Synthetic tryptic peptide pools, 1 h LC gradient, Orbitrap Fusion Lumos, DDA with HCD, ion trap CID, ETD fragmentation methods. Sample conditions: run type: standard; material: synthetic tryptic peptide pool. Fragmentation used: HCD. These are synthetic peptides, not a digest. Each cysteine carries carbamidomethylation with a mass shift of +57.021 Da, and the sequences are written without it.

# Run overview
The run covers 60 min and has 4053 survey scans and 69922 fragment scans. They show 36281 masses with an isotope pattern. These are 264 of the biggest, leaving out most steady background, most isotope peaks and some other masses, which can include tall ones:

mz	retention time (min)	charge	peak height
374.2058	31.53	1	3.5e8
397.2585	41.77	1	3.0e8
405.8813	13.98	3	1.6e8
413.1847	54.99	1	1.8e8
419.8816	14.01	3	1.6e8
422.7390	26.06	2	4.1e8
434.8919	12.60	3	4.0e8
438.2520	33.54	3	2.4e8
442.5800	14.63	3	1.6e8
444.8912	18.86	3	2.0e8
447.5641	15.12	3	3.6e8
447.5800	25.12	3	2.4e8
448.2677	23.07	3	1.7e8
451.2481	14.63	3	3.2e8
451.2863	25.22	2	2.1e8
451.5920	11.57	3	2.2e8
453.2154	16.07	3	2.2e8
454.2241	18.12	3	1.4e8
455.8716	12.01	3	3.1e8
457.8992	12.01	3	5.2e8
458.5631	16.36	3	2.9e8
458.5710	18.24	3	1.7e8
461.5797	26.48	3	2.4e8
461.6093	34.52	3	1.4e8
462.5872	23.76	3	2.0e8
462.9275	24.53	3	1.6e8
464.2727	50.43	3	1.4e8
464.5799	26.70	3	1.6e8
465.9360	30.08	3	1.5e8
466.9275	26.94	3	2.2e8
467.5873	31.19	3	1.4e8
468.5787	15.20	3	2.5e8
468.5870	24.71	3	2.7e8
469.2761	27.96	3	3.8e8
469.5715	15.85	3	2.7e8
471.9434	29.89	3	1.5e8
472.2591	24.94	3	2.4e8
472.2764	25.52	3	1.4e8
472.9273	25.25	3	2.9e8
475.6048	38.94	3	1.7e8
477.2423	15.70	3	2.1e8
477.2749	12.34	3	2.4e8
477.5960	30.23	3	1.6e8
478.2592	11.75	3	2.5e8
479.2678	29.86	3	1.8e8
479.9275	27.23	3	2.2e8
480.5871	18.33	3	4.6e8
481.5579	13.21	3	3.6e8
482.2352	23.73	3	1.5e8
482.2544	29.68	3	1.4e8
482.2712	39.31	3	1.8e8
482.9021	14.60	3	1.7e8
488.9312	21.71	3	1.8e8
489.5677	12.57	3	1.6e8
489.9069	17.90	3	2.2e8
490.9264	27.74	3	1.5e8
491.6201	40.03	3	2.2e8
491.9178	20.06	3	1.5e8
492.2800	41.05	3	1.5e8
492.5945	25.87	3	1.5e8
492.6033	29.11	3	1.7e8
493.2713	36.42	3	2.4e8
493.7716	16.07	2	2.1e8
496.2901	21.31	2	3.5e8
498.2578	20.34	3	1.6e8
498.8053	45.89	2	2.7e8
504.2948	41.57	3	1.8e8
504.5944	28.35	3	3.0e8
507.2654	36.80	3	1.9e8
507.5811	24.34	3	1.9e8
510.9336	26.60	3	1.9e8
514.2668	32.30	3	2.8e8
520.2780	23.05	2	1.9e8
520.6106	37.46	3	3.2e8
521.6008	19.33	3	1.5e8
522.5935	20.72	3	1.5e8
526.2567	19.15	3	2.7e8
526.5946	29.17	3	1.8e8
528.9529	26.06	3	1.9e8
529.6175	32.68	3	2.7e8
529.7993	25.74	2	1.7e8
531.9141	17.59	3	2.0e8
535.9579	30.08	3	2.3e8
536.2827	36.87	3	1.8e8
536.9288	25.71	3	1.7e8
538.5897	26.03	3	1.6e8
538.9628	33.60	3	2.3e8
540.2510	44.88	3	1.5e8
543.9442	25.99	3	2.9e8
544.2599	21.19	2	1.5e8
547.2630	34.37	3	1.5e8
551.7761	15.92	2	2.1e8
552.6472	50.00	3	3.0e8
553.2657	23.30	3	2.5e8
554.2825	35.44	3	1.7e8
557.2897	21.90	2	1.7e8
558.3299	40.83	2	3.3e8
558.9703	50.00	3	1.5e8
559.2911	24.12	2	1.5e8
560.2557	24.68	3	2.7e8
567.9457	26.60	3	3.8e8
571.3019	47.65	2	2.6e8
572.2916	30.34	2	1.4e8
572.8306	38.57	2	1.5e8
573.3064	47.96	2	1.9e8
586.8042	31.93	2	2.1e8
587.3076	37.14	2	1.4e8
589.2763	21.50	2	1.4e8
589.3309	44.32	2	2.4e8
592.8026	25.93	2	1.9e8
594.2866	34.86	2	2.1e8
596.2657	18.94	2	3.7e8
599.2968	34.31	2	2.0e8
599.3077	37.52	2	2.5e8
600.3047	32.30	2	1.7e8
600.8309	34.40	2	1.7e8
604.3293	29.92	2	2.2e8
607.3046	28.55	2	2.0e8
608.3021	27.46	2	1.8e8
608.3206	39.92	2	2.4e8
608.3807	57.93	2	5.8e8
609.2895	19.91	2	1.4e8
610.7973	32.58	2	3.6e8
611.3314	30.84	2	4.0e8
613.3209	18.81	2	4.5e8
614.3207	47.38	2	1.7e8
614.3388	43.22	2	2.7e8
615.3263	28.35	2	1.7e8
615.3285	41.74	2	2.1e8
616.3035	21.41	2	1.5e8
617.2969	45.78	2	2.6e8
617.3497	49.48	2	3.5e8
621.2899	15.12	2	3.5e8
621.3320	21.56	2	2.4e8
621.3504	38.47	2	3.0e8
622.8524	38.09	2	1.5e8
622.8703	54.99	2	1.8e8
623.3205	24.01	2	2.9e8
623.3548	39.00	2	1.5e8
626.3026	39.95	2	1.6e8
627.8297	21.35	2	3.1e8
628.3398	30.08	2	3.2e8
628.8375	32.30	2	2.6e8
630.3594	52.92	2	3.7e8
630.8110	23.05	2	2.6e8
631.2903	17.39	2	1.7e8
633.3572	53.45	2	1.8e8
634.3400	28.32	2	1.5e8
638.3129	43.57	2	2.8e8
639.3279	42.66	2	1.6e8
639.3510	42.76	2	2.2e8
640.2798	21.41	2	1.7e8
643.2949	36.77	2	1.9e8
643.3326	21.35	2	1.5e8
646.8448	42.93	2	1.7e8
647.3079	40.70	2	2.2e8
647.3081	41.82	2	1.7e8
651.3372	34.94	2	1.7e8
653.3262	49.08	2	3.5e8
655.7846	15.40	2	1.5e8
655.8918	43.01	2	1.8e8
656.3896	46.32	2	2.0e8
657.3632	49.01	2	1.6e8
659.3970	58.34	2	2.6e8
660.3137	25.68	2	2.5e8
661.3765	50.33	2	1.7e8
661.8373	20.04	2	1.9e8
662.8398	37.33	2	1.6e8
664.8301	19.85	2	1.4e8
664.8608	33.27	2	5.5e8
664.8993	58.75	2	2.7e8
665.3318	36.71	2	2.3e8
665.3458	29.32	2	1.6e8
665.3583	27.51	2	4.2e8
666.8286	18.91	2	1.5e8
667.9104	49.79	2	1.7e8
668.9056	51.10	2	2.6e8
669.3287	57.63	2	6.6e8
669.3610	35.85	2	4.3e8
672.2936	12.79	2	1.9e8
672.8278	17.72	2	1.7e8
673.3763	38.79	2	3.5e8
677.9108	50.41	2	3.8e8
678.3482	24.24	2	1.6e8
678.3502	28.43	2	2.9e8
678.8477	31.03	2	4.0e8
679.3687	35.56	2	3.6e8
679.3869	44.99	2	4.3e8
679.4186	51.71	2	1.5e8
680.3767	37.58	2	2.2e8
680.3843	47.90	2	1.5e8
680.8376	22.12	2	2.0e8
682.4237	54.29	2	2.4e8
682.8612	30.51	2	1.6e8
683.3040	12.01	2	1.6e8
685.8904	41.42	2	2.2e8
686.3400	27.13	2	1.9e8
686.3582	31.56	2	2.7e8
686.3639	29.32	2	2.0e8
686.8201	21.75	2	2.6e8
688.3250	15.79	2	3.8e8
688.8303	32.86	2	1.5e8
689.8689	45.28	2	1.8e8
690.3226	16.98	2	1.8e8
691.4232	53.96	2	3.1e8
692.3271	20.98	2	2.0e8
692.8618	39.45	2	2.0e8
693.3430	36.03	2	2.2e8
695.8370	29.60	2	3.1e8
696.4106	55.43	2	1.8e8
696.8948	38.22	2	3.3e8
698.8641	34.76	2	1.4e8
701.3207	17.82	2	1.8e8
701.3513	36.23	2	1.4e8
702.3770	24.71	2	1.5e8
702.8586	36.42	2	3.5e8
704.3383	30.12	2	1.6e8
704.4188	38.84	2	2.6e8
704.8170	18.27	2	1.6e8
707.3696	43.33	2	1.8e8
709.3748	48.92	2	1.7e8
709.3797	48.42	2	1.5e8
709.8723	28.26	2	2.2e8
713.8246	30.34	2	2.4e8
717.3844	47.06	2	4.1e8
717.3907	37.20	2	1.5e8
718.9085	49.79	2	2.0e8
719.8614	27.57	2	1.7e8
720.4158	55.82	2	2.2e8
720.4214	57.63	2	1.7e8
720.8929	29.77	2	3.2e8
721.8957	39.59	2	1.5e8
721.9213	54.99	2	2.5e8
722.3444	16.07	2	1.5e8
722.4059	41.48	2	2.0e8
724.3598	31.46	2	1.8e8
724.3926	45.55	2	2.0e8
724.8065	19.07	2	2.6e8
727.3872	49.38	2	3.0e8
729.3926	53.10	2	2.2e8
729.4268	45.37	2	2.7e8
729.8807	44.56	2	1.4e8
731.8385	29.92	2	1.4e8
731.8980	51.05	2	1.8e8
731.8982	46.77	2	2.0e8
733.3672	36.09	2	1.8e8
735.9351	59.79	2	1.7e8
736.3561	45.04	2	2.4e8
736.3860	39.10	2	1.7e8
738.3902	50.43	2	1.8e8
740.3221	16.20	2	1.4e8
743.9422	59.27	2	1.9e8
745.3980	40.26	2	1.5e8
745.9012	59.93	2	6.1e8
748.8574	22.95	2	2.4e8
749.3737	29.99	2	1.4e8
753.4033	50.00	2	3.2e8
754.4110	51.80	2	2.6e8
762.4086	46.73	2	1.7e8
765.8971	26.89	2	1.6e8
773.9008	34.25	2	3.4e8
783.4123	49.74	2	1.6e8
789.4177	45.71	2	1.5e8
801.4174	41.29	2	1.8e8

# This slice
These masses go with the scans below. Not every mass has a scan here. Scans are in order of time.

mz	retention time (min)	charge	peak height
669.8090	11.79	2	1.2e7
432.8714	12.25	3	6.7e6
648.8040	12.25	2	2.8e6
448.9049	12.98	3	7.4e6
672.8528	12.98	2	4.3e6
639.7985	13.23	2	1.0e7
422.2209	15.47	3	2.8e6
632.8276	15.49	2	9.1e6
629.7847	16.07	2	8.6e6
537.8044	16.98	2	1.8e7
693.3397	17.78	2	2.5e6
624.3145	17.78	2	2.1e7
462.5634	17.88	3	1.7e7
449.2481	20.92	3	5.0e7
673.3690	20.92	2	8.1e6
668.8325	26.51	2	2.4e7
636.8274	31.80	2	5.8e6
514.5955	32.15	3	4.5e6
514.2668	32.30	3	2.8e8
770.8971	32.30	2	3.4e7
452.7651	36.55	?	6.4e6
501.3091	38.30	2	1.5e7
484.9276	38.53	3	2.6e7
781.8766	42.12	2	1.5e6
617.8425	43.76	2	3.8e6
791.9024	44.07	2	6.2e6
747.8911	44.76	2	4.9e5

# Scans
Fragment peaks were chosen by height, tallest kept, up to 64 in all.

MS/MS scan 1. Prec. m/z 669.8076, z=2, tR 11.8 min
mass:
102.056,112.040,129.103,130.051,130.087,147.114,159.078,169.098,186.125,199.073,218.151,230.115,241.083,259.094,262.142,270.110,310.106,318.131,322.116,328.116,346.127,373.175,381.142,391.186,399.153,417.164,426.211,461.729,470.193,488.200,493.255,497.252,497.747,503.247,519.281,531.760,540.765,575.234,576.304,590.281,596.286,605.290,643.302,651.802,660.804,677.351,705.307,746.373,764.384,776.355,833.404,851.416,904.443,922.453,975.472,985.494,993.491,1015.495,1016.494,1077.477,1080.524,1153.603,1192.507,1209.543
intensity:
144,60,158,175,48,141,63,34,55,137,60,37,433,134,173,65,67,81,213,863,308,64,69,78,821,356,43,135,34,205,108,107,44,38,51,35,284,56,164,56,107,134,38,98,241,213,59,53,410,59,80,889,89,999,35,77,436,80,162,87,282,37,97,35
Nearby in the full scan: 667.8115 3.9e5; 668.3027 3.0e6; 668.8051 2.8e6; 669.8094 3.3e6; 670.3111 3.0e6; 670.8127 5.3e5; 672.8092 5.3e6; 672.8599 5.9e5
Ion assignments: y1+ 147.114; y2+ 262.142; y3+ 391.186; y4+ 519.281; y5+ 576.304; y6+ 677.351; y7+ 764.384; y8+ 851.416; y8++ 426.211; y9+ 922.453; y9++ 461.729; y10+ 993.491; y10++ 497.252; y11+ 1080.524; y11++ 540.765; y12++ 605.290; b1+ 130.051; b2+ 259.094; b3+ 346.127; b4+ 417.164; b5+ 488.200; b6+ 575.234; b11+ 1077.477; b12+ 1192.507; y1-H2O+ 129.103; y1-NH3+ 130.087; y3-H2O+ 373.175; y7-H2O+ 746.373; y8-H2O+ 833.404; y9-H2O+ 904.443; y10-H2O+ 975.472; y11-H2O++ 531.760; y12-H2O++ 596.286; b2-H2O+ 241.083; b3-H2O+ 328.116; b4-H2O+ 399.153; b5-H2O+ 470.193; a1+ 102.056; a3+ 318.131; parent-H2O++ 660.804; int SA 159.078; int GK 186.125; int SAA 230.115; y10++ iso1 497.747
Best match: [Acetyl]-SESAASSTGKEDK (high)

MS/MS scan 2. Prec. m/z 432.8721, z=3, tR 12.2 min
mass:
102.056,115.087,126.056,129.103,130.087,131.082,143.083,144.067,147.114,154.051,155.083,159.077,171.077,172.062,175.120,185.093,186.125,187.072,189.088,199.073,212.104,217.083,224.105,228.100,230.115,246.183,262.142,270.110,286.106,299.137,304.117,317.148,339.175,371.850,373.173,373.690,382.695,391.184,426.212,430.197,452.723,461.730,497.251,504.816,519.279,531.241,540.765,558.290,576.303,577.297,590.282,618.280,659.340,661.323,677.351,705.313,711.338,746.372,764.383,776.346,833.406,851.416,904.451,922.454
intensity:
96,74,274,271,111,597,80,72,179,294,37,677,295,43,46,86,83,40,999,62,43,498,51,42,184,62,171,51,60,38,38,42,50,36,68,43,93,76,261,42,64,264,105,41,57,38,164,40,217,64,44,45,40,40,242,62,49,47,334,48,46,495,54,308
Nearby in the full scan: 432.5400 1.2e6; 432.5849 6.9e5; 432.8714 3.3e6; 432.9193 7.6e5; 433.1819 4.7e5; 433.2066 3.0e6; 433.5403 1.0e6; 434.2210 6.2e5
Against scan 1, this peptide measures about 42.01 Da lighter. Shared peaks include that scan's y6+, y7+, y8+, y8++, y9+, y9++, y10++ and y11++. Moved by the same mass: that scan's b2+ to 217.083, b3+ to 304.117.
Ion assignments: y1+ 147.114; y2+ 262.142; y3+ 391.184; y4+ 519.279; y5+ 576.303; y6+ 677.351; y6++ 339.175; y7+ 764.383; y7++ 382.695; y8+ 851.416; y8++ 426.212; y9+ 922.454; y9++ 461.730; y10++ 497.251; y11++ 540.765; b2+ 217.083; b3+ 304.117; y1-H2O+ 129.103; y1-NH3+ 130.087; y3-H2O+ 373.173; y5-H2O+ 558.290; y6-H2O+ 659.340; y7-H2O+ 746.372; y7-H2O++ 373.690; y8-H2O+ 833.406; y9-H2O+ 904.451; y9-H2O++ 452.723; b2-H2O+ 199.073; b3-H2O+ 286.106; a2+ 189.088; int AA-CO 115.087; int SA-CO 131.082; int AA 143.083; int SA 159.077; int GK 186.125; int SAA-H2O 212.104; int SAA 230.115; int SAAS 317.148; int GKED 430.197; E immonium 102.056; y5+ iso1 577.297
Best match: SESAASSTGKEDK (very high)

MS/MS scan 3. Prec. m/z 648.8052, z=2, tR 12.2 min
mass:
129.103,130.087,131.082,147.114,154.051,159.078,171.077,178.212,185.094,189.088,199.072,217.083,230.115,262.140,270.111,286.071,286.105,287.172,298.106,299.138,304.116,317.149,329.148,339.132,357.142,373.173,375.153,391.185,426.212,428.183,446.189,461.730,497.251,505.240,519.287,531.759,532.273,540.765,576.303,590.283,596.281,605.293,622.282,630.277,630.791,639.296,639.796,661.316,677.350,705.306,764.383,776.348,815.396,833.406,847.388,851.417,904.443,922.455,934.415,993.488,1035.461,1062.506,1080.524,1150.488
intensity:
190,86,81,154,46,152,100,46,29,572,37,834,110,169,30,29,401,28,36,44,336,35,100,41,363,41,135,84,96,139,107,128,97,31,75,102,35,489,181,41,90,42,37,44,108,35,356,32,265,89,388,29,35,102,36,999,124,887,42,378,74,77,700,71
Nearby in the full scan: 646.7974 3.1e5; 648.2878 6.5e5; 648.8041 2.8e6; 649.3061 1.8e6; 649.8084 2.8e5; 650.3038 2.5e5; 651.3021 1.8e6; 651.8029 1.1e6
Same neutral mass as scan 2, at another charge and at about the same time. Shared peaks include scan 2's y6+, y7+, y8+, y8++, y9+, y9++, y10++ and y11++.
Ion assignments: y1+ 147.114; y2+ 262.140; y3+ 391.185; y5+ 576.303; y6+ 677.350; y7+ 764.383; y8+ 851.417; y8++ 426.212; y9+ 922.455; y9++ 461.730; y10+ 993.488; y10++ 497.251; y11+ 1080.524; y11++ 540.765; y12++ 605.293; b2+ 217.083; b3+ 304.116; b4+ 375.153; b5+ 446.189; b11+ 1035.461; b12+ 1150.488; y1-H2O+ 129.103; y1-NH3+ 130.087; y3-H2O+ 373.173; y8-H2O+ 833.406; y9-H2O+ 904.443; y11-H2O+ 1062.506; y11-H2O++ 531.759; y12-H2O++ 596.281; b2-H2O+ 199.072; b3-H2O+ 286.105; b4-H2O+ 357.142; b5-H2O+ 428.183; a2+ 189.088; parent-H2O++ 639.796; int SA-CO 131.082; int SA 159.078; int SAA 230.115; int TGK 287.172; int SAAS 317.149
Best match: SESAASSTGKEDK (very high)

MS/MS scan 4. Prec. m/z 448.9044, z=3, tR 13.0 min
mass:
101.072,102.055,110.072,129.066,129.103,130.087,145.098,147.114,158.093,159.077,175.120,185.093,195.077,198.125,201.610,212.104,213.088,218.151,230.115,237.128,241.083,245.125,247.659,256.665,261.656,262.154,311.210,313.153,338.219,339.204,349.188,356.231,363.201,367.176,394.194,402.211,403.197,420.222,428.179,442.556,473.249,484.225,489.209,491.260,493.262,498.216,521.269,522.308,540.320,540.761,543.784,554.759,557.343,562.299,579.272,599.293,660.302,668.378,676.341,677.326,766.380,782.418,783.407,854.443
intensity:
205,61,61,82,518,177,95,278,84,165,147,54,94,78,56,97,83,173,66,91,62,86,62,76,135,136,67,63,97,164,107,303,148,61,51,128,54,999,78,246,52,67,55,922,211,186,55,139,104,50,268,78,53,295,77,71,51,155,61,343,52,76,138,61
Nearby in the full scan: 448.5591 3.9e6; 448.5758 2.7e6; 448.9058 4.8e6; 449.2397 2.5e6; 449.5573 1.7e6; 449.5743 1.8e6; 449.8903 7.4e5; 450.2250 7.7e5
Ion assignments: y1+ 175.120; y2+ 262.154; y3+ 363.201; y4+ 420.222; y5+ 491.260; y6+ 562.299; y7+ 677.326; y8++ 403.197; b3+ 356.231; b5+ 540.320; b6+ 668.378; b7+ 783.407; b8+ 854.443; y1-NH3+ 158.093; y2-NH3+ 245.125; y4-H2O+ 402.211; y4-H2O++ 201.610; y5-H2O+ 473.249; y5-H2O++ 237.128; y7-NH3+ 660.302; y8-H2O++ 394.194; b3-H2O+ 338.219; b3-NH3+ 339.204; b5-H2O+ 522.308; b5-H2O++ 261.656; b7-NH3+ 766.380; int AG 129.066; int GT 159.077; int PS 185.093; int NP 212.104; int AGT 230.115; int PSQ 313.153; int PSQN[Deamidated] 428.179; Q immonium 101.072
Best match: KLNPSQN[Deamidated]AAGTSR (very high)

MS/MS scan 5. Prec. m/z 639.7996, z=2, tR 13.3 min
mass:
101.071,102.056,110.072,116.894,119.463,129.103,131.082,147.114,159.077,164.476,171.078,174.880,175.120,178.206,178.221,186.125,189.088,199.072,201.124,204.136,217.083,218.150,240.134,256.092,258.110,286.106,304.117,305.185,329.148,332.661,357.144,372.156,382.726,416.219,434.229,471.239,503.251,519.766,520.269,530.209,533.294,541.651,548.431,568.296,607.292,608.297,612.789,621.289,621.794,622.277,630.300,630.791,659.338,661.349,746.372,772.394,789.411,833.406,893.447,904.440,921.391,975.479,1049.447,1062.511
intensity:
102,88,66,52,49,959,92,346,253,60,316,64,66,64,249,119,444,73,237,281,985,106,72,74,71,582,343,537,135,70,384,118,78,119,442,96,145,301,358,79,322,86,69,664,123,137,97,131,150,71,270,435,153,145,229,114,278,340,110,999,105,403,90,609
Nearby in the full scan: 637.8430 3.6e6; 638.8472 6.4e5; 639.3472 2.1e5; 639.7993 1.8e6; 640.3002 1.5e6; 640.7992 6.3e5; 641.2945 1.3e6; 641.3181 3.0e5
Ion assignments: y1+ 147.114; y6+ 659.338; y7+ 746.372; y8+ 833.406; y9+ 904.440; y10+ 975.479; y11+ 1062.511; b2+ 217.083; b3+ 304.117; y1-H2O+ 129.103; b2-H2O+ 199.072; b3-H2O+ 286.106; b4-H2O+ 357.144; a2+ 189.088; parent-H2O++ 630.791; int SA-CO 131.082; int SA 159.077; int GK 186.125; int TGKE 416.219; E immonium 102.056
Best match: SESAASSTGKED[Dehydrated]K (very low) or SESAASST[Dehydrated]GKEDK (very low) or SESAASSTGKE[Dehydrated]DK (very low)
Same sequence; the site is what is uncertain.

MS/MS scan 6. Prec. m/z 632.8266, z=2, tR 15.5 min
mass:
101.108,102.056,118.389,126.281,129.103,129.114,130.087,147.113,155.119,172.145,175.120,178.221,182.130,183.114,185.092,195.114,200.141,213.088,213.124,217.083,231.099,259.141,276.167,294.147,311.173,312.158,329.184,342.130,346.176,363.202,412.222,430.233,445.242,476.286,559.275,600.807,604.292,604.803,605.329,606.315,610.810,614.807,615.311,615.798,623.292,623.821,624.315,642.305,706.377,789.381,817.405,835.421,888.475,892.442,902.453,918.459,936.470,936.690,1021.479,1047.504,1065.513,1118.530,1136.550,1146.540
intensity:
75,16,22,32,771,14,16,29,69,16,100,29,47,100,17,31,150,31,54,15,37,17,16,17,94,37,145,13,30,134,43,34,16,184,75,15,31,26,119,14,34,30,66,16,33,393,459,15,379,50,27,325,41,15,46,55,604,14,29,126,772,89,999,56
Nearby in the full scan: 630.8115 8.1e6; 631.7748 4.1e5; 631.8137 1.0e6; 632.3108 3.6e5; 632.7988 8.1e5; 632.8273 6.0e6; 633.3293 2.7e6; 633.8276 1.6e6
Ion assignments: y1+ 175.120; y2+ 276.167; y3+ 363.202; y4+ 476.286; y5+ 605.329; y6+ 706.377; y7+ 835.421; y8+ 936.470; y9+ 1065.513; y10+ 1136.550; b2+ 200.141; b3+ 329.184; b4+ 430.233; b5+ 559.275; b8+ 902.453; y2-NH3+ 259.141; y3-NH3+ 346.176; y7-H2O+ 817.405; y8-H2O+ 918.459; y9-H2O+ 1047.504; y10-H2O+ 1118.530; b2-H2O+ 182.130; b2-NH3+ 183.114; b3-H2O+ 311.173; b3-NH3+ 312.158; b4-H2O+ 412.222; a1+ 101.108; a2+ 172.145; parent-H2O++ 623.821; parent-NH3++ 624.315; int ET-H2O 213.088; int ET 231.099; E immonium 102.056; R immonium 129.114
Best match: KAETETEISTR (very high)

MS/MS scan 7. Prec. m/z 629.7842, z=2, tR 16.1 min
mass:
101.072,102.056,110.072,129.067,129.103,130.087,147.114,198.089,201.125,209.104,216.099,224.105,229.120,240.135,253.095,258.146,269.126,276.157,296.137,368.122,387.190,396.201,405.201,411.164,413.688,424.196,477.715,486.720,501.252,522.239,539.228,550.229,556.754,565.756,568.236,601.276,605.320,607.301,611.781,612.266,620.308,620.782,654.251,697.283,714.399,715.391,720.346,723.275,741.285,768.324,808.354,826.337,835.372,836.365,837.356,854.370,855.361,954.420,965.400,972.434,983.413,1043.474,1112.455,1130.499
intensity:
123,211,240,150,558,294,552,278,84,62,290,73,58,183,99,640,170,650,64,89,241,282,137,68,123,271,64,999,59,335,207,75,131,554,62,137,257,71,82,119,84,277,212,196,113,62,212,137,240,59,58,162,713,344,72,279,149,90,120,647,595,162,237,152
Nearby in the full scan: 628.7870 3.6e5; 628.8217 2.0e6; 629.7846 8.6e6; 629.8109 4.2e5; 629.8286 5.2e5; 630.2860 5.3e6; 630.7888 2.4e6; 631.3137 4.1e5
Ion assignments: y1+ 147.114; y2+ 276.157; y3+ 405.201; y5+ 605.320; y6+ 720.346; y7+ 835.372; y8+ 972.434; y8++ 486.720; y9+ 1043.474; y9++ 522.239; y10+ 1130.499; y10++ 565.756; y11++ 601.276; b2+ 129.067; b3+ 216.099; b5+ 424.196; b6+ 539.228; b7+ 654.251; b8+ 741.285; b9+ 854.370; b10+ 983.413; b11+ 1112.455; y1-H2O+ 129.103; y1-NH3+ 130.087; y2-H2O+ 258.146; y3-H2O+ 387.190; y8-H2O+ 954.420; y8-H2O++ 477.715; y10-H2O++ 556.754; b3-H2O+ 198.089; b4-H2O+ 269.126; b8-H2O+ 723.275; b9-H2O+ 836.365; b10-H2O+ 965.400; a2+ 101.072; a5+ 396.201; parent-H2O++ 620.782; int SL 201.125; int AH 209.104; int HD 253.095; int SAH 296.137; int HDD 368.122; int SAHD 411.164; E immonium 102.056; H immonium 110.072; b9-H2O+ iso1 837.356; b9+ iso1 855.361
Best match: GASAHDDSLEEK (very high)

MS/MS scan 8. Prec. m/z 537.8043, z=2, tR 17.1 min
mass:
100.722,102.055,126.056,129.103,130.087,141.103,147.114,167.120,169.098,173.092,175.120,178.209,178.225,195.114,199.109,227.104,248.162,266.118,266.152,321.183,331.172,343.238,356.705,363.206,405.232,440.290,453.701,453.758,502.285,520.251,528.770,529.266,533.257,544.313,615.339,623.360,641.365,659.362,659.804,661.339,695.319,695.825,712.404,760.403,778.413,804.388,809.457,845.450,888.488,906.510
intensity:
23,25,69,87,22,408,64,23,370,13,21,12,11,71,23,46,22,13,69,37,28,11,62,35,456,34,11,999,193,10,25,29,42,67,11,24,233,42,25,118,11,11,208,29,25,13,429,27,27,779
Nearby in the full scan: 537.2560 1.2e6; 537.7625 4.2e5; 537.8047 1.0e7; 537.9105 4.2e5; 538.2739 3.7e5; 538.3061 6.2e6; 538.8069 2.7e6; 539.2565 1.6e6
Ion assignments: y1+ 147.114; y2+ 248.162; y5+ 544.313; y6+ 641.365; y6++ 321.183; y7+ 712.404; y7++ 356.705; y8+ 809.457; y8++ 405.232; y9+ 906.510; y9++ 453.758; y10++ 502.285; b2+ 169.098; b3+ 266.152; b4+ 363.206; y1-H2O+ 129.103; y1-NH3+ 130.087; y6-H2O+ 623.360; a2+ 141.103; int PP-CO 167.120; int AT 173.092; int PP 195.114
Best match: APPPAPPQATK (very high)

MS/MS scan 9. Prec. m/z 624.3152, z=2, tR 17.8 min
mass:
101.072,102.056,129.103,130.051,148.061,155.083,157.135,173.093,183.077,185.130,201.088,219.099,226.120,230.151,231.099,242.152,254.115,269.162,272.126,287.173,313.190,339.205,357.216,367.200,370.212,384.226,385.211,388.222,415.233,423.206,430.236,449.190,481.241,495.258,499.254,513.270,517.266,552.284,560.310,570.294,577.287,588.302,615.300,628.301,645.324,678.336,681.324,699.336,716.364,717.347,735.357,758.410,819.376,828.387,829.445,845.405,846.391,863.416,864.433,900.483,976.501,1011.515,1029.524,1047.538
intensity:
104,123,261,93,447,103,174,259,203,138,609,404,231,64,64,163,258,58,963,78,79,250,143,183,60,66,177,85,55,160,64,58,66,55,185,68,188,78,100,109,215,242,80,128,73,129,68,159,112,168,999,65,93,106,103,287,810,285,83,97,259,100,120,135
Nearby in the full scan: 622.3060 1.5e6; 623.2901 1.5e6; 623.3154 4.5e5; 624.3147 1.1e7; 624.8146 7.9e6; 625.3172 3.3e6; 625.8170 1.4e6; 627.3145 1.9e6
Ion assignments: y1+ 148.061; y2+ 219.099; y4+ 449.190; y5+ 577.287; y6+ 678.336; y7+ 735.357; y8+ 863.416; y9+ 976.501; y10+ 1047.538; b2+ 201.088; b3+ 272.126; b4+ 385.211; b5+ 513.270; b6+ 570.294; b9+ 900.483; b10+ 1029.524; y1-H2O+ 130.051; y7-H2O+ 717.347; y8-H2O+ 845.405; y8-NH3+ 846.391; y8-H2O++ 423.206; b2-H2O+ 183.077; b3-H2O+ 254.115; b4-H2O+ 367.200; b5-H2O+ 495.258; b6-H2O+ 552.284; b10-H2O+ 1011.515; a1+ 102.056; a2+ 173.093; a4+ 357.216; int AL-CO 157.135; int AL 185.130; int TK 230.151; int TE 231.099; int LQ 242.152; int GTK-H2O 269.162; int GTK 287.173; int ALQ 313.190; int ALQG 370.212; int AALQ 384.226; int GTKT 388.222; int QGTK 415.233; int KTEA 430.236; Q immonium 101.072; y8+ iso1 864.433
Best match: EAALQGTKTEAE (very high)

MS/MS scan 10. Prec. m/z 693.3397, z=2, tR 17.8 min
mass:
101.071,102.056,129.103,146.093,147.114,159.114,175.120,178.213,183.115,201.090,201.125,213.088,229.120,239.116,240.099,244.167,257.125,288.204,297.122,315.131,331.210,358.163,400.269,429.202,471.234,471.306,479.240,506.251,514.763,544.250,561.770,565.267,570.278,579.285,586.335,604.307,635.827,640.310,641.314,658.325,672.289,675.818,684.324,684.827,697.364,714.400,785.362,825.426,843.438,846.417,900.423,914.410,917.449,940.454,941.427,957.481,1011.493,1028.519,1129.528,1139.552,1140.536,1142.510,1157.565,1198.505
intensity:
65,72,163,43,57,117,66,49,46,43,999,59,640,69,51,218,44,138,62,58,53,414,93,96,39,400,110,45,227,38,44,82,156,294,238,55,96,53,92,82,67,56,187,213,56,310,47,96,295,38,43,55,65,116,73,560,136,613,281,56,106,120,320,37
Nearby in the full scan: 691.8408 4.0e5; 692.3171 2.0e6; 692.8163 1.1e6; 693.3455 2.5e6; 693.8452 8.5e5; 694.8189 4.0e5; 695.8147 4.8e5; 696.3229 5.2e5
Ion assignments: y1+ 147.114; y2+ 244.167; y3+ 400.269; y4+ 471.306; y5+ 586.335; y6+ 714.400; y7+ 843.438; y8+ 957.481; y8++ 479.240; y9+ 1028.519; y9++ 514.763; y10+ 1157.565; y10++ 579.285; y11++ 635.827; b2+ 229.120; b3+ 358.163; b4+ 429.202; b6+ 672.289; b10+ 1142.510; y1-H2O+ 129.103; y6-NH3+ 697.364; y7-H2O+ 825.426; y8-NH3+ 940.454; y9-NH3+ 1011.493; y9-NH3++ 506.251; y10-H2O+ 1139.552; y10-NH3+ 1140.536; y10-H2O++ 570.278; a2+ 201.125; parent-NH3++ 684.827; int EA 201.090; int EAN-H2O 297.122; int EAN 315.131; int QDAR 471.234; Q immonium 101.071; E immonium 102.056
Best match: DLEANEQDARPK (very high)

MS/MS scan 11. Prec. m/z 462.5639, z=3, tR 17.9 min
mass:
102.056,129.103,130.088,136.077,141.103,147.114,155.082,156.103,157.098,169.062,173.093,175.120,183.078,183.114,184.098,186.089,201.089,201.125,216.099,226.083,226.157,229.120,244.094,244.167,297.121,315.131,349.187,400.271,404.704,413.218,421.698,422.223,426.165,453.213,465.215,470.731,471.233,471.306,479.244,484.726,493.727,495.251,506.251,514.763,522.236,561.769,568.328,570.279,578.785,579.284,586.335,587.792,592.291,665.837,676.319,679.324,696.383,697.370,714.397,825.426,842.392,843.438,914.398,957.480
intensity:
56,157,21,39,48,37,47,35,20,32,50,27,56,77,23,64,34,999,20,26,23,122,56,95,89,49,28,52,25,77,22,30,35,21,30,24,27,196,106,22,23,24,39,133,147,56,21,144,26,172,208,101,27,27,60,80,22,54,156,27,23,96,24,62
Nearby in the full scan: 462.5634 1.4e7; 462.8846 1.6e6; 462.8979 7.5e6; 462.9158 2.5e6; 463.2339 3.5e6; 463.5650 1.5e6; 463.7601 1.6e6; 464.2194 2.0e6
The same neutral mass as scan 10, in a different charge state and at about the same time. Shared peaks include that scan's y4+, y5+, y6+, y7+, y8+, y8++, y9++ and y10++.
Ion assignments: y1+ 147.114; y2+ 244.167; y3+ 400.271; y4+ 471.306; y5+ 586.335; y6+ 714.397; y7+ 843.438; y7++ 422.223; y8+ 957.480; y8++ 479.244; y9++ 514.763; y10++ 579.284; b2+ 229.120; y1-H2O+ 129.103; y1-NH3+ 130.088; y2-H2O+ 226.157; y5-H2O+ 568.328; y6-H2O+ 696.383; y6-NH3+ 697.370; y6-NH3++ 349.187; y7-H2O+ 825.426; y7-H2O++ 413.218; y8-NH3++ 470.731; y9-NH3++ 506.251; y10-H2O++ 570.279; a2+ 201.125; int EA-CO 173.093; int EA-H2O 183.078; int AN 186.089; int EA 201.089; int NE-CO 216.099; int NE-H2O 226.083; int NE 244.094; int EAN-H2O 297.121; int EAN 315.131; int QDAR 471.233; E immonium 102.056
Best match: DLEANEQDARPK (very high)

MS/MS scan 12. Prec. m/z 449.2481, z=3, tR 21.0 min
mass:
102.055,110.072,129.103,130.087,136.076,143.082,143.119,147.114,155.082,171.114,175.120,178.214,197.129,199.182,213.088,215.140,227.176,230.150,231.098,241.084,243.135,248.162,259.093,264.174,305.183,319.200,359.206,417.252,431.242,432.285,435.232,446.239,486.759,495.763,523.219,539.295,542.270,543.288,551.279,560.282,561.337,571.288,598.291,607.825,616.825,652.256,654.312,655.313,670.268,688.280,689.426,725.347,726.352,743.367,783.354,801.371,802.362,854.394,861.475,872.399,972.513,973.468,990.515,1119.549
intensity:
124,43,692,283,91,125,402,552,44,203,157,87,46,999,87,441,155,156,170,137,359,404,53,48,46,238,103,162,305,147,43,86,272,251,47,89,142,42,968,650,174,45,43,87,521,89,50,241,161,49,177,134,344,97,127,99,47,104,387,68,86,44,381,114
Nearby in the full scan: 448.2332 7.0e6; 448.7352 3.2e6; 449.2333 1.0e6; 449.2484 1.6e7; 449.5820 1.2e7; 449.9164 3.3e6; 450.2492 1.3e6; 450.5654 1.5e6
Ion assignments: y1+ 147.114; y2+ 248.162; y3+ 319.200; y4+ 432.285; y5+ 561.337; y6+ 689.426; y8+ 861.475; y8++ 431.242; y9+ 990.515; y9++ 495.763; y10+ 1119.549; y10++ 560.282; y11++ 616.825; b2+ 227.176; y1-H2O+ 129.103; y1-NH3+ 130.087; y2-H2O+ 230.150; y9-H2O+ 972.513; y9-H2O++ 486.759; y10-H2O++ 551.279; y11-H2O++ 607.825; a2+ 199.182; int IE-CO 215.140; int EE-CO 231.098; int EE-H2O 241.084; int IE 243.135; int EE 259.093; E immonium 102.055
Best match: IIEEGDKEIATK (very high)

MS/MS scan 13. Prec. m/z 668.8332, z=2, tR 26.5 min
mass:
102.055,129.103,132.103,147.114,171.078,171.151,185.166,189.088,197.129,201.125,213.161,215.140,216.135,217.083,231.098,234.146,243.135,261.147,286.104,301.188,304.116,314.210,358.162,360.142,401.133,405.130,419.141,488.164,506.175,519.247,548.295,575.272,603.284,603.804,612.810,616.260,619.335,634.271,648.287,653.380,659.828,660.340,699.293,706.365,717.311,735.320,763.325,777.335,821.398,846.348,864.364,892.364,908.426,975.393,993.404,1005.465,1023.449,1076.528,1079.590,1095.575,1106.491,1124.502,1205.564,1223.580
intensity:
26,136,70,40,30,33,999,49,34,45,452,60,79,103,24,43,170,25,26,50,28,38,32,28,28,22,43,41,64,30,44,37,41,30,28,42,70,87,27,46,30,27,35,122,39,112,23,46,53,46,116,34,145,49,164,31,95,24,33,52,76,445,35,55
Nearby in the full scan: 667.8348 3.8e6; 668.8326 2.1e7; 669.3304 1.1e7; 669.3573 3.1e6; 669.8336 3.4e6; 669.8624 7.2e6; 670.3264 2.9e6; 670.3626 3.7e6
Ion assignments: y1+ 132.103; y2+ 261.147; y5+ 619.335; y6+ 706.365; y7+ 821.398; y8+ 908.426; y9+ 1023.449; y10+ 1124.502; y11+ 1223.580; b2+ 213.161; b3+ 314.210; b10+ 1076.528; b11+ 1205.564; b11++ 603.284; y2-H2O+ 243.135; y10-H2O+ 1106.491; a2+ 185.166; parent-H2O++ 659.828; int TD-CO 189.088; int VT 201.125; int SK 216.135; int TD 217.083; int TE 231.098; int TDS-H2O 286.104; int TDS 304.116; int TEE 360.142; int DSDS 405.130; int TDSD 419.141; E immonium 102.055; parent-H2O++ iso1 660.340
Best match: IVTDSDSKTEEL (very high)

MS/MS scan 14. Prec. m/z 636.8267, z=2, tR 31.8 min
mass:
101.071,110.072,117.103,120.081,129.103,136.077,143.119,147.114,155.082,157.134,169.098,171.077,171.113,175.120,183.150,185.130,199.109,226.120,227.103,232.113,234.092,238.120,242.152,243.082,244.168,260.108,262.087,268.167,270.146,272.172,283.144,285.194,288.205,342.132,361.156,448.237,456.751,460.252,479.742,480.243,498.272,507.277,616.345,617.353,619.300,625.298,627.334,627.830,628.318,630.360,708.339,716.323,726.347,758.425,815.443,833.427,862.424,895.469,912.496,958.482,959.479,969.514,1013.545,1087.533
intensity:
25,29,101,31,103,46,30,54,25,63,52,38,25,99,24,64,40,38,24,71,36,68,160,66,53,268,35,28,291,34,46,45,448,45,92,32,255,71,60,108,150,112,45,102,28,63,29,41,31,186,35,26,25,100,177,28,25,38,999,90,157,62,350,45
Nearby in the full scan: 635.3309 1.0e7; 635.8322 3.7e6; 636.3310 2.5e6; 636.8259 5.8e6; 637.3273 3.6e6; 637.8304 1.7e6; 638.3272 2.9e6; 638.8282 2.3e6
Ion assignments: y1+ 175.120; y2+ 288.205; y4+ 460.252; y6+ 630.360; y7+ 758.425; y8+ 815.443; y9+ 912.496; y9++ 456.751; y10+ 1013.545; y10++ 507.277; b2+ 260.108; b3+ 361.156; y9-NH3+ 895.469; y9-NH3++ 448.237; y10-H2O++ 498.272; a2+ 232.113; parent-NH3++ 628.318; int GL-CO 143.119; int PG 155.082; int GL 171.113; int TP 199.109; int CT-CO 234.092; int CT 262.087; int PGQ 283.144; Q immonium 101.071
Best match: VCTPGQGLGDLR (very high)

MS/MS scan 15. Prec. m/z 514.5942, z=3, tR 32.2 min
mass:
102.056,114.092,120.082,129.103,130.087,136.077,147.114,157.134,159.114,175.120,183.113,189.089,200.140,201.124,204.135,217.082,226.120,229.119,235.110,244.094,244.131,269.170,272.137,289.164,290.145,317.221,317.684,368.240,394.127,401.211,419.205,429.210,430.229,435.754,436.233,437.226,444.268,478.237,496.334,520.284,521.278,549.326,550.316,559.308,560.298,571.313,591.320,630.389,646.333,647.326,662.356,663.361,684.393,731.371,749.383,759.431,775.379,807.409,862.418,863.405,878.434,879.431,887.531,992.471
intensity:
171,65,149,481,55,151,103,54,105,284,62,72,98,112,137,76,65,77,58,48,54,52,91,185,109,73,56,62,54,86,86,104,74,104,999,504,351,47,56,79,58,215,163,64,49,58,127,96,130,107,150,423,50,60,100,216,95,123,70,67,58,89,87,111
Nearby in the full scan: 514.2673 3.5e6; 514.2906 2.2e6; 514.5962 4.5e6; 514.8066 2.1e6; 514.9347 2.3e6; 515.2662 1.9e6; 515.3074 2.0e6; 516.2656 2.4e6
Ion assignments: y1+ 175.120; y2+ 289.164; y3+ 436.233; y4+ 549.326; y5+ 663.361; y7+ 879.431; b2+ 229.119; b4+ 520.284; b5+ 591.320; b6+ 662.356; b7+ 749.383; b8+ 878.434; b9+ 992.471; y2-NH3+ 272.137; y3-NH3+ 419.205; y5-NH3+ 646.333; y6-NH3+ 775.379; y7-NH3+ 862.418; b7-H2O+ 731.371; a2+ 201.124; int SE-CO 189.089; int SE 217.082; int YA 235.110; int EN 244.094; int DK 244.131; int DKYA 478.237; E immonium 102.056; F immonium 120.082; Y immonium 136.077; b4+ iso1 521.278; y5-NH3+ iso1 647.326
Best match: LDKYAASENIFNR at M+1 (low) or LDKYAASEN[Deamidated]IFNR (very low)
A deamidated peptide is hard to tell from a heavier isotope of the unmodified one.

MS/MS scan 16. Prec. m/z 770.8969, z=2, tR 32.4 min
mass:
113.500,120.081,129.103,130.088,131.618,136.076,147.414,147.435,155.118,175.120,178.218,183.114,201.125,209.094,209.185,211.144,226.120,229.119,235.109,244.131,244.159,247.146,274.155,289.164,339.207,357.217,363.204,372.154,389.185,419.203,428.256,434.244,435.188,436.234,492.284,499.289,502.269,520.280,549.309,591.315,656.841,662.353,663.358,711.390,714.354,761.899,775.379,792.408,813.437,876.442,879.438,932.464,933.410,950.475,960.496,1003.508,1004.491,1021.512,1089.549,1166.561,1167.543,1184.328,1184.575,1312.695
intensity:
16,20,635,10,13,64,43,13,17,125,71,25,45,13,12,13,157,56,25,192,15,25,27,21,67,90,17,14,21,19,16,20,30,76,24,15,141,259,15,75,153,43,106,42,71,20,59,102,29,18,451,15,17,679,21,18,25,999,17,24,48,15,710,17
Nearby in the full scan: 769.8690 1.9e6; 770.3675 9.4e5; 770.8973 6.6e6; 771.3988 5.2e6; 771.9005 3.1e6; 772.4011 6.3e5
Ion assignments: y1+ 175.120; y2+ 289.164; y3+ 436.234; y5+ 663.358; y6+ 792.408; y7+ 879.438; y8+ 950.475; y9+ 1021.512; y10+ 1184.575; y11++ 656.841; y12++ 714.354; b2+ 229.119; b3+ 357.217; b4+ 520.280; b5+ 591.315; b6+ 662.353; y3-NH3+ 419.203; y6-NH3+ 775.379; y8-H2O+ 932.464; y9-H2O+ 1003.508; y9-NH3+ 1004.491; y10-H2O+ 1166.561; y10-NH3+ 1167.543; b3-H2O+ 339.207; b4-H2O+ 502.269; a2+ 201.125; a4+ 492.284; parent-H2O++ 761.899; int YA 235.109; int DK 244.131; int KYA 363.204; int KYAA 434.244; F immonium 120.081; Y immonium 136.076
Best match: LDKYAASENIFNR (very high)

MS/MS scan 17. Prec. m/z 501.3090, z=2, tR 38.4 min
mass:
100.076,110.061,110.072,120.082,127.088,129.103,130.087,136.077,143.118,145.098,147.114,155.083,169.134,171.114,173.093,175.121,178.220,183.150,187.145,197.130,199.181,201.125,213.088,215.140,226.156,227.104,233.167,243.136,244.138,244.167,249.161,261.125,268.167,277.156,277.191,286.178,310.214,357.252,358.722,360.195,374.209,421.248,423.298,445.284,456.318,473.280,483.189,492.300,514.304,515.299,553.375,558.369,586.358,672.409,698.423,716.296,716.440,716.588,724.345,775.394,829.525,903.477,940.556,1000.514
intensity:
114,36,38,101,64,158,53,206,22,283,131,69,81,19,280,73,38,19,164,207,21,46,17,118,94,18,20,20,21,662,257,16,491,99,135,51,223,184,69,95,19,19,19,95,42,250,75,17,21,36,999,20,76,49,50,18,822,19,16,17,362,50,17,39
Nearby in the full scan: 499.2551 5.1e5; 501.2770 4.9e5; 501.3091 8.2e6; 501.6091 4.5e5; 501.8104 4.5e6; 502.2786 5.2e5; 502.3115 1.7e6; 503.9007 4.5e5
Ion assignments: y1+ 147.114; y2+ 244.167; y3+ 357.252; y4+ 456.318; y5+ 553.375; y5++ 277.191; y6+ 716.440; y6++ 358.722; y7+ 829.525; b2+ 173.093; b3+ 286.178; y1-H2O+ 129.103; y1-NH3+ 130.087; y2-H2O+ 226.156; b2-H2O+ 155.083; b3-H2O+ 268.167; a2+ 145.098; parent-H2O++ 492.300; int PV-CO 169.134; int TI-CO 187.145; int PV 197.130; int TI 215.140; int IY-CO 249.161; int YP 261.125; int IY 277.156; int PVL 310.214; int YPV 360.195; int IYP 374.209; int IYPV 473.280; Y immonium 136.077
Best match: ATIYPVLPK (very high)

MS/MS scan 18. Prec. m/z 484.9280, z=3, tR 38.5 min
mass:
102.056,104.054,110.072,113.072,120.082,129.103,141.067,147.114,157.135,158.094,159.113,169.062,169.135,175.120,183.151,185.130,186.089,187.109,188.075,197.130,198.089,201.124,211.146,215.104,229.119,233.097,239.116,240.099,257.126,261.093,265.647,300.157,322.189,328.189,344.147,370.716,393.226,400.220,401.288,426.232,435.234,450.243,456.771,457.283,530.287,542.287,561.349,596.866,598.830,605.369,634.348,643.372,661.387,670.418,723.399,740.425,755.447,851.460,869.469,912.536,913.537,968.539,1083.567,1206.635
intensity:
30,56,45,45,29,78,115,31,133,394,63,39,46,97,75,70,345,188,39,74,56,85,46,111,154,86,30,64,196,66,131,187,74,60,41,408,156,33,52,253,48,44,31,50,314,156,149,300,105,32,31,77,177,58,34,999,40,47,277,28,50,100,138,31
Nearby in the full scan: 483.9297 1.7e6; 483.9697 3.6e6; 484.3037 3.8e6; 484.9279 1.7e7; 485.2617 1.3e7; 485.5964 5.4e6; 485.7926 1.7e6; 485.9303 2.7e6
Ion assignments: y1+ 175.120; y2+ 322.189; y3+ 393.226; y4+ 530.287; y4++ 265.647; y5+ 643.372; y6+ 740.425; y6++ 370.716; y7+ 869.469; y7++ 435.234; y8+ 968.539; y9+ 1083.567; y9++ 542.287; y10++ 598.830; y11++ 634.348; b2+ 186.089; b3+ 257.126; y6-NH3+ 723.399; y7-H2O+ 851.460; y7-H2O++ 426.232; b2-NH3+ 169.062; b3-H2O+ 239.116; b3-NH3+ 240.099; a2+ 158.094; int AL-CO 157.135; int PI-CO 183.151; int AL 185.130; int DV-CO 187.109; int LD-CO 201.124; int PI 211.146; int DV 215.104; int LD 229.119; int ALD 300.157; int LDV 328.189; int DVE 344.147; E immonium 102.056; H immonium 110.072; F immonium 120.082
Best match: NAALDVEPIHAFR (very high)

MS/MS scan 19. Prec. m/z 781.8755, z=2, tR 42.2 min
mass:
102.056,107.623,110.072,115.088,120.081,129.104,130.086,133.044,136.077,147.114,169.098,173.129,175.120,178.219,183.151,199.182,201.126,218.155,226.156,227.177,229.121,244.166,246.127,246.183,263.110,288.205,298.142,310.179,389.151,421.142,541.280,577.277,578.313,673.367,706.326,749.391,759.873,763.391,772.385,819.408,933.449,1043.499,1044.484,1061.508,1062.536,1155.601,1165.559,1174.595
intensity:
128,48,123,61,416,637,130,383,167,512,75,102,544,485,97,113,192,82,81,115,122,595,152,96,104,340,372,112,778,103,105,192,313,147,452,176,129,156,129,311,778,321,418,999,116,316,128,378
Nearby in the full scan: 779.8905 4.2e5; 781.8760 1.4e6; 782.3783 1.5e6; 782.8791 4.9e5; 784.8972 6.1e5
Ion assignments: y1+ 175.120; y2+ 288.205; y4+ 577.277; y5+ 706.326; y6+ 819.408; y7+ 933.449; y8+ 1061.508; y9+ 1174.595; b2+ 229.121; b3+ 389.151; y8-H2O+ 1043.499; y8-NH3+ 1044.484; a2+ 201.126; E immonium 102.056; C(cam) immonium 133.044
Best match: LDCIQNLECEIR (very high)

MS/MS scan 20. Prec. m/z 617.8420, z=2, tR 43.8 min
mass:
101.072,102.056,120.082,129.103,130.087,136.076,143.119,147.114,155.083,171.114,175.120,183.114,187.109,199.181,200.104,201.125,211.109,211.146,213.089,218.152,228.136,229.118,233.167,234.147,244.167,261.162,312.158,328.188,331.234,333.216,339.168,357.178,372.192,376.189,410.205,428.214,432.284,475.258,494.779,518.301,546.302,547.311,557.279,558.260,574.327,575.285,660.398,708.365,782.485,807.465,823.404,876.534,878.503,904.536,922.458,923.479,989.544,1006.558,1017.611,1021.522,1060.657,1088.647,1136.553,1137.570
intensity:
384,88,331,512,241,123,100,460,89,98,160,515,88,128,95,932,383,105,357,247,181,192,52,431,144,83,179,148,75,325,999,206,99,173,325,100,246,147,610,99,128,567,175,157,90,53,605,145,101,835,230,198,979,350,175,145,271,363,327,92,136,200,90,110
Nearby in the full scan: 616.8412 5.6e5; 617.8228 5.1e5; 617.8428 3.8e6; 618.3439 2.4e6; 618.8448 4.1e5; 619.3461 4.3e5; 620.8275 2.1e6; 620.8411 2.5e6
Ion assignments: y1+ 147.114; y2+ 234.147; y3+ 333.216; y4+ 432.284; y5+ 547.311; y6+ 660.398; y7+ 807.465; y8+ 878.503; b3+ 357.178; b4+ 428.214; b5+ 575.285; y1-H2O+ 129.103; y1-NH3+ 130.087; b3-H2O+ 339.168; b4-H2O+ 410.205; b5-H2O+ 557.279; b5-NH3+ 558.260; a1+ 101.072; int VS 187.109; int DL-CO 201.125; int DL 229.118; int FL-CO 233.167; int FL 261.162; int LDV 328.188; int FLD 376.189; int FLDV 475.258; F immonium 120.082
Best match: QDLAFLDVVSK (very high)

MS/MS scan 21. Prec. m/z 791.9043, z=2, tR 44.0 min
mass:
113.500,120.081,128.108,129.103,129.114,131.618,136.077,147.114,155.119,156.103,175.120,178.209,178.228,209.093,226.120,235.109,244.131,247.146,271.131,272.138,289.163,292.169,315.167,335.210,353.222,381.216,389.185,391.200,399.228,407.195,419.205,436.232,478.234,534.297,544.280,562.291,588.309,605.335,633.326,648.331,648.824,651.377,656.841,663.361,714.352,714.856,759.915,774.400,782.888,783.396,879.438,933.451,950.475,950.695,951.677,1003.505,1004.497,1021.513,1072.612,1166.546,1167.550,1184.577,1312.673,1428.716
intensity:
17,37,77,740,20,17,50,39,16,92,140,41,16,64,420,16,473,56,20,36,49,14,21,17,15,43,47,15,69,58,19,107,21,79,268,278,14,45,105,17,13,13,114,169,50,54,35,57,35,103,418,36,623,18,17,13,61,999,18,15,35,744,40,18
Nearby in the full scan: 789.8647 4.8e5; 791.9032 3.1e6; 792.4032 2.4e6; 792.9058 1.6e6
Compared with scan 16, the neutral mass is about 42.01 Da heavier. Recurring here: scan 16's y3+, y5+, y7+, y8+, y9+, y10+, y11++ and y12++. Moved by the same mass: that scan's b2+ to 271.131, b3+ to 399.228, b4+ to 562.291, b5+ to 633.326.
Ion assignments: y1+ 175.120; y2+ 289.163; y3+ 436.232; y5+ 663.361; y7+ 879.438; y8+ 950.475; y9+ 1021.513; y10+ 1184.577; y11+ 1312.673; y11++ 656.841; y12++ 714.352; b1+ 156.103; b2+ 271.131; b3+ 399.228; b4+ 562.291; b5+ 633.326; y2-NH3+ 272.138; y3-NH3+ 419.205; y6-H2O+ 774.400; y8-NH3+ 933.451; y9-H2O+ 1003.505; y10-NH3+ 1167.550; y11-NH3++ 648.331; b3-H2O+ 381.216; b4-H2O+ 544.280; a1+ 128.108; a4+ 534.297; a5+ 605.335; parent-NH3++ 783.396; int YA 235.109; int DK 244.131; int KY 292.169; int DKY 407.195; int DKYA 478.234; F immonium 120.081; R immonium 129.114; Y immonium 136.077; y11-NH3++ iso1 648.824; y12++ iso1 714.856
Best match: [Acetyl]-LDKYAASENIFNR (high)

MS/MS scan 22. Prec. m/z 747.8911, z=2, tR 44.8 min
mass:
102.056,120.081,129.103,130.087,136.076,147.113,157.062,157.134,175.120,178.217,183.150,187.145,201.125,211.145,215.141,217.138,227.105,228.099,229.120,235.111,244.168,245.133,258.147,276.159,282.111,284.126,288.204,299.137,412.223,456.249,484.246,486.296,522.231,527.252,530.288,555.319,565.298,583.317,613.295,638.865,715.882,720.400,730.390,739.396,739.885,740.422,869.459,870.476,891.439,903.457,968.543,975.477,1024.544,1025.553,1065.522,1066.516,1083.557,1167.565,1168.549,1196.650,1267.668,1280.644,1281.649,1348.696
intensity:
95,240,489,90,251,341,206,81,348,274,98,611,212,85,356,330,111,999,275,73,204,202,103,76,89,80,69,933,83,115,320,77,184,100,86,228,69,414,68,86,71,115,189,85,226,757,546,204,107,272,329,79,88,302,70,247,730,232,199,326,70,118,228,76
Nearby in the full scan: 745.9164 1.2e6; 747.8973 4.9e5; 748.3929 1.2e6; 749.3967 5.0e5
Against scan 18, this peptide measures about 42.01 Da heavier. Shared peaks include scan 18's y1+, y4+, y6+, y7+, y8+ and y9+. Shifted by that mass: scan 18's b2+ to 228.099, b3+ to 299.137.
Ion assignments: y1+ 175.120; y4+ 530.288; y6+ 740.422; y7+ 869.459; y8+ 968.543; y9+ 1083.557; y10+ 1196.650; b1+ 157.062; b2+ 228.099; b3+ 299.137; b4+ 412.223; b5+ 527.252; b3-NH3+ 282.111; int PI-CO 183.150; int LD-CO 201.125; int PI 211.145; int EP 227.105; int LD 229.120; E immonium 102.056; F immonium 120.081; y7+ iso1 870.476
Best match: [Acetyl]-NAALDVEPIHAFR (high)

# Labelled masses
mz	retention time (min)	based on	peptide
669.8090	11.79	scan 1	[Acetyl]-SESAASSTGKEDK
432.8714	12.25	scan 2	SESAASSTGKEDK
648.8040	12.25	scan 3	SESAASSTGKEDK
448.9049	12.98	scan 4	KLNPSQN[Deamidated]AAGTSR
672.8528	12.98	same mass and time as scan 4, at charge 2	KLNPSQN[Deamidated]AAGTSR
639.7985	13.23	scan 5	SESAASSTGKED[Dehydrated]K (only a guess)
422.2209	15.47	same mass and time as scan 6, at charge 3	KAETETEISTR
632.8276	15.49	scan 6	KAETETEISTR
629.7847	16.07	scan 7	GASAHDDSLEEK
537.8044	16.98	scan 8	APPPAPPQATK
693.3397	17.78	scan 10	DLEANEQDARPK
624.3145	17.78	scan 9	EAALQGTKTEAE
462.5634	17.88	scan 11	DLEANEQDARPK
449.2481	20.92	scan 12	IIEEGDKEIATK
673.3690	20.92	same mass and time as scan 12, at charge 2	IIEEGDKEIATK
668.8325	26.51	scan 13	IVTDSDSKTEEL
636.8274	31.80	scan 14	VCTPGQGLGDLR
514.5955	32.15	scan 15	LDKYAASENIFNR at M+1 (only a guess)
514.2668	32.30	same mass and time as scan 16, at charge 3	LDKYAASENIFNR
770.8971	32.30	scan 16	LDKYAASENIFNR
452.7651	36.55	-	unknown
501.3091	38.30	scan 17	ATIYPVLPK
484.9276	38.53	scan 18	NAALDVEPIHAFR
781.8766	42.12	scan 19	LDCIQNLECEIR
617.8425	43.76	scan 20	QDLAFLDVVSK
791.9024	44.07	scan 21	[Acetyl]-LDKYAASENIFNR
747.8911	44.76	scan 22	[Acetyl]-NAALDVEPIHAFR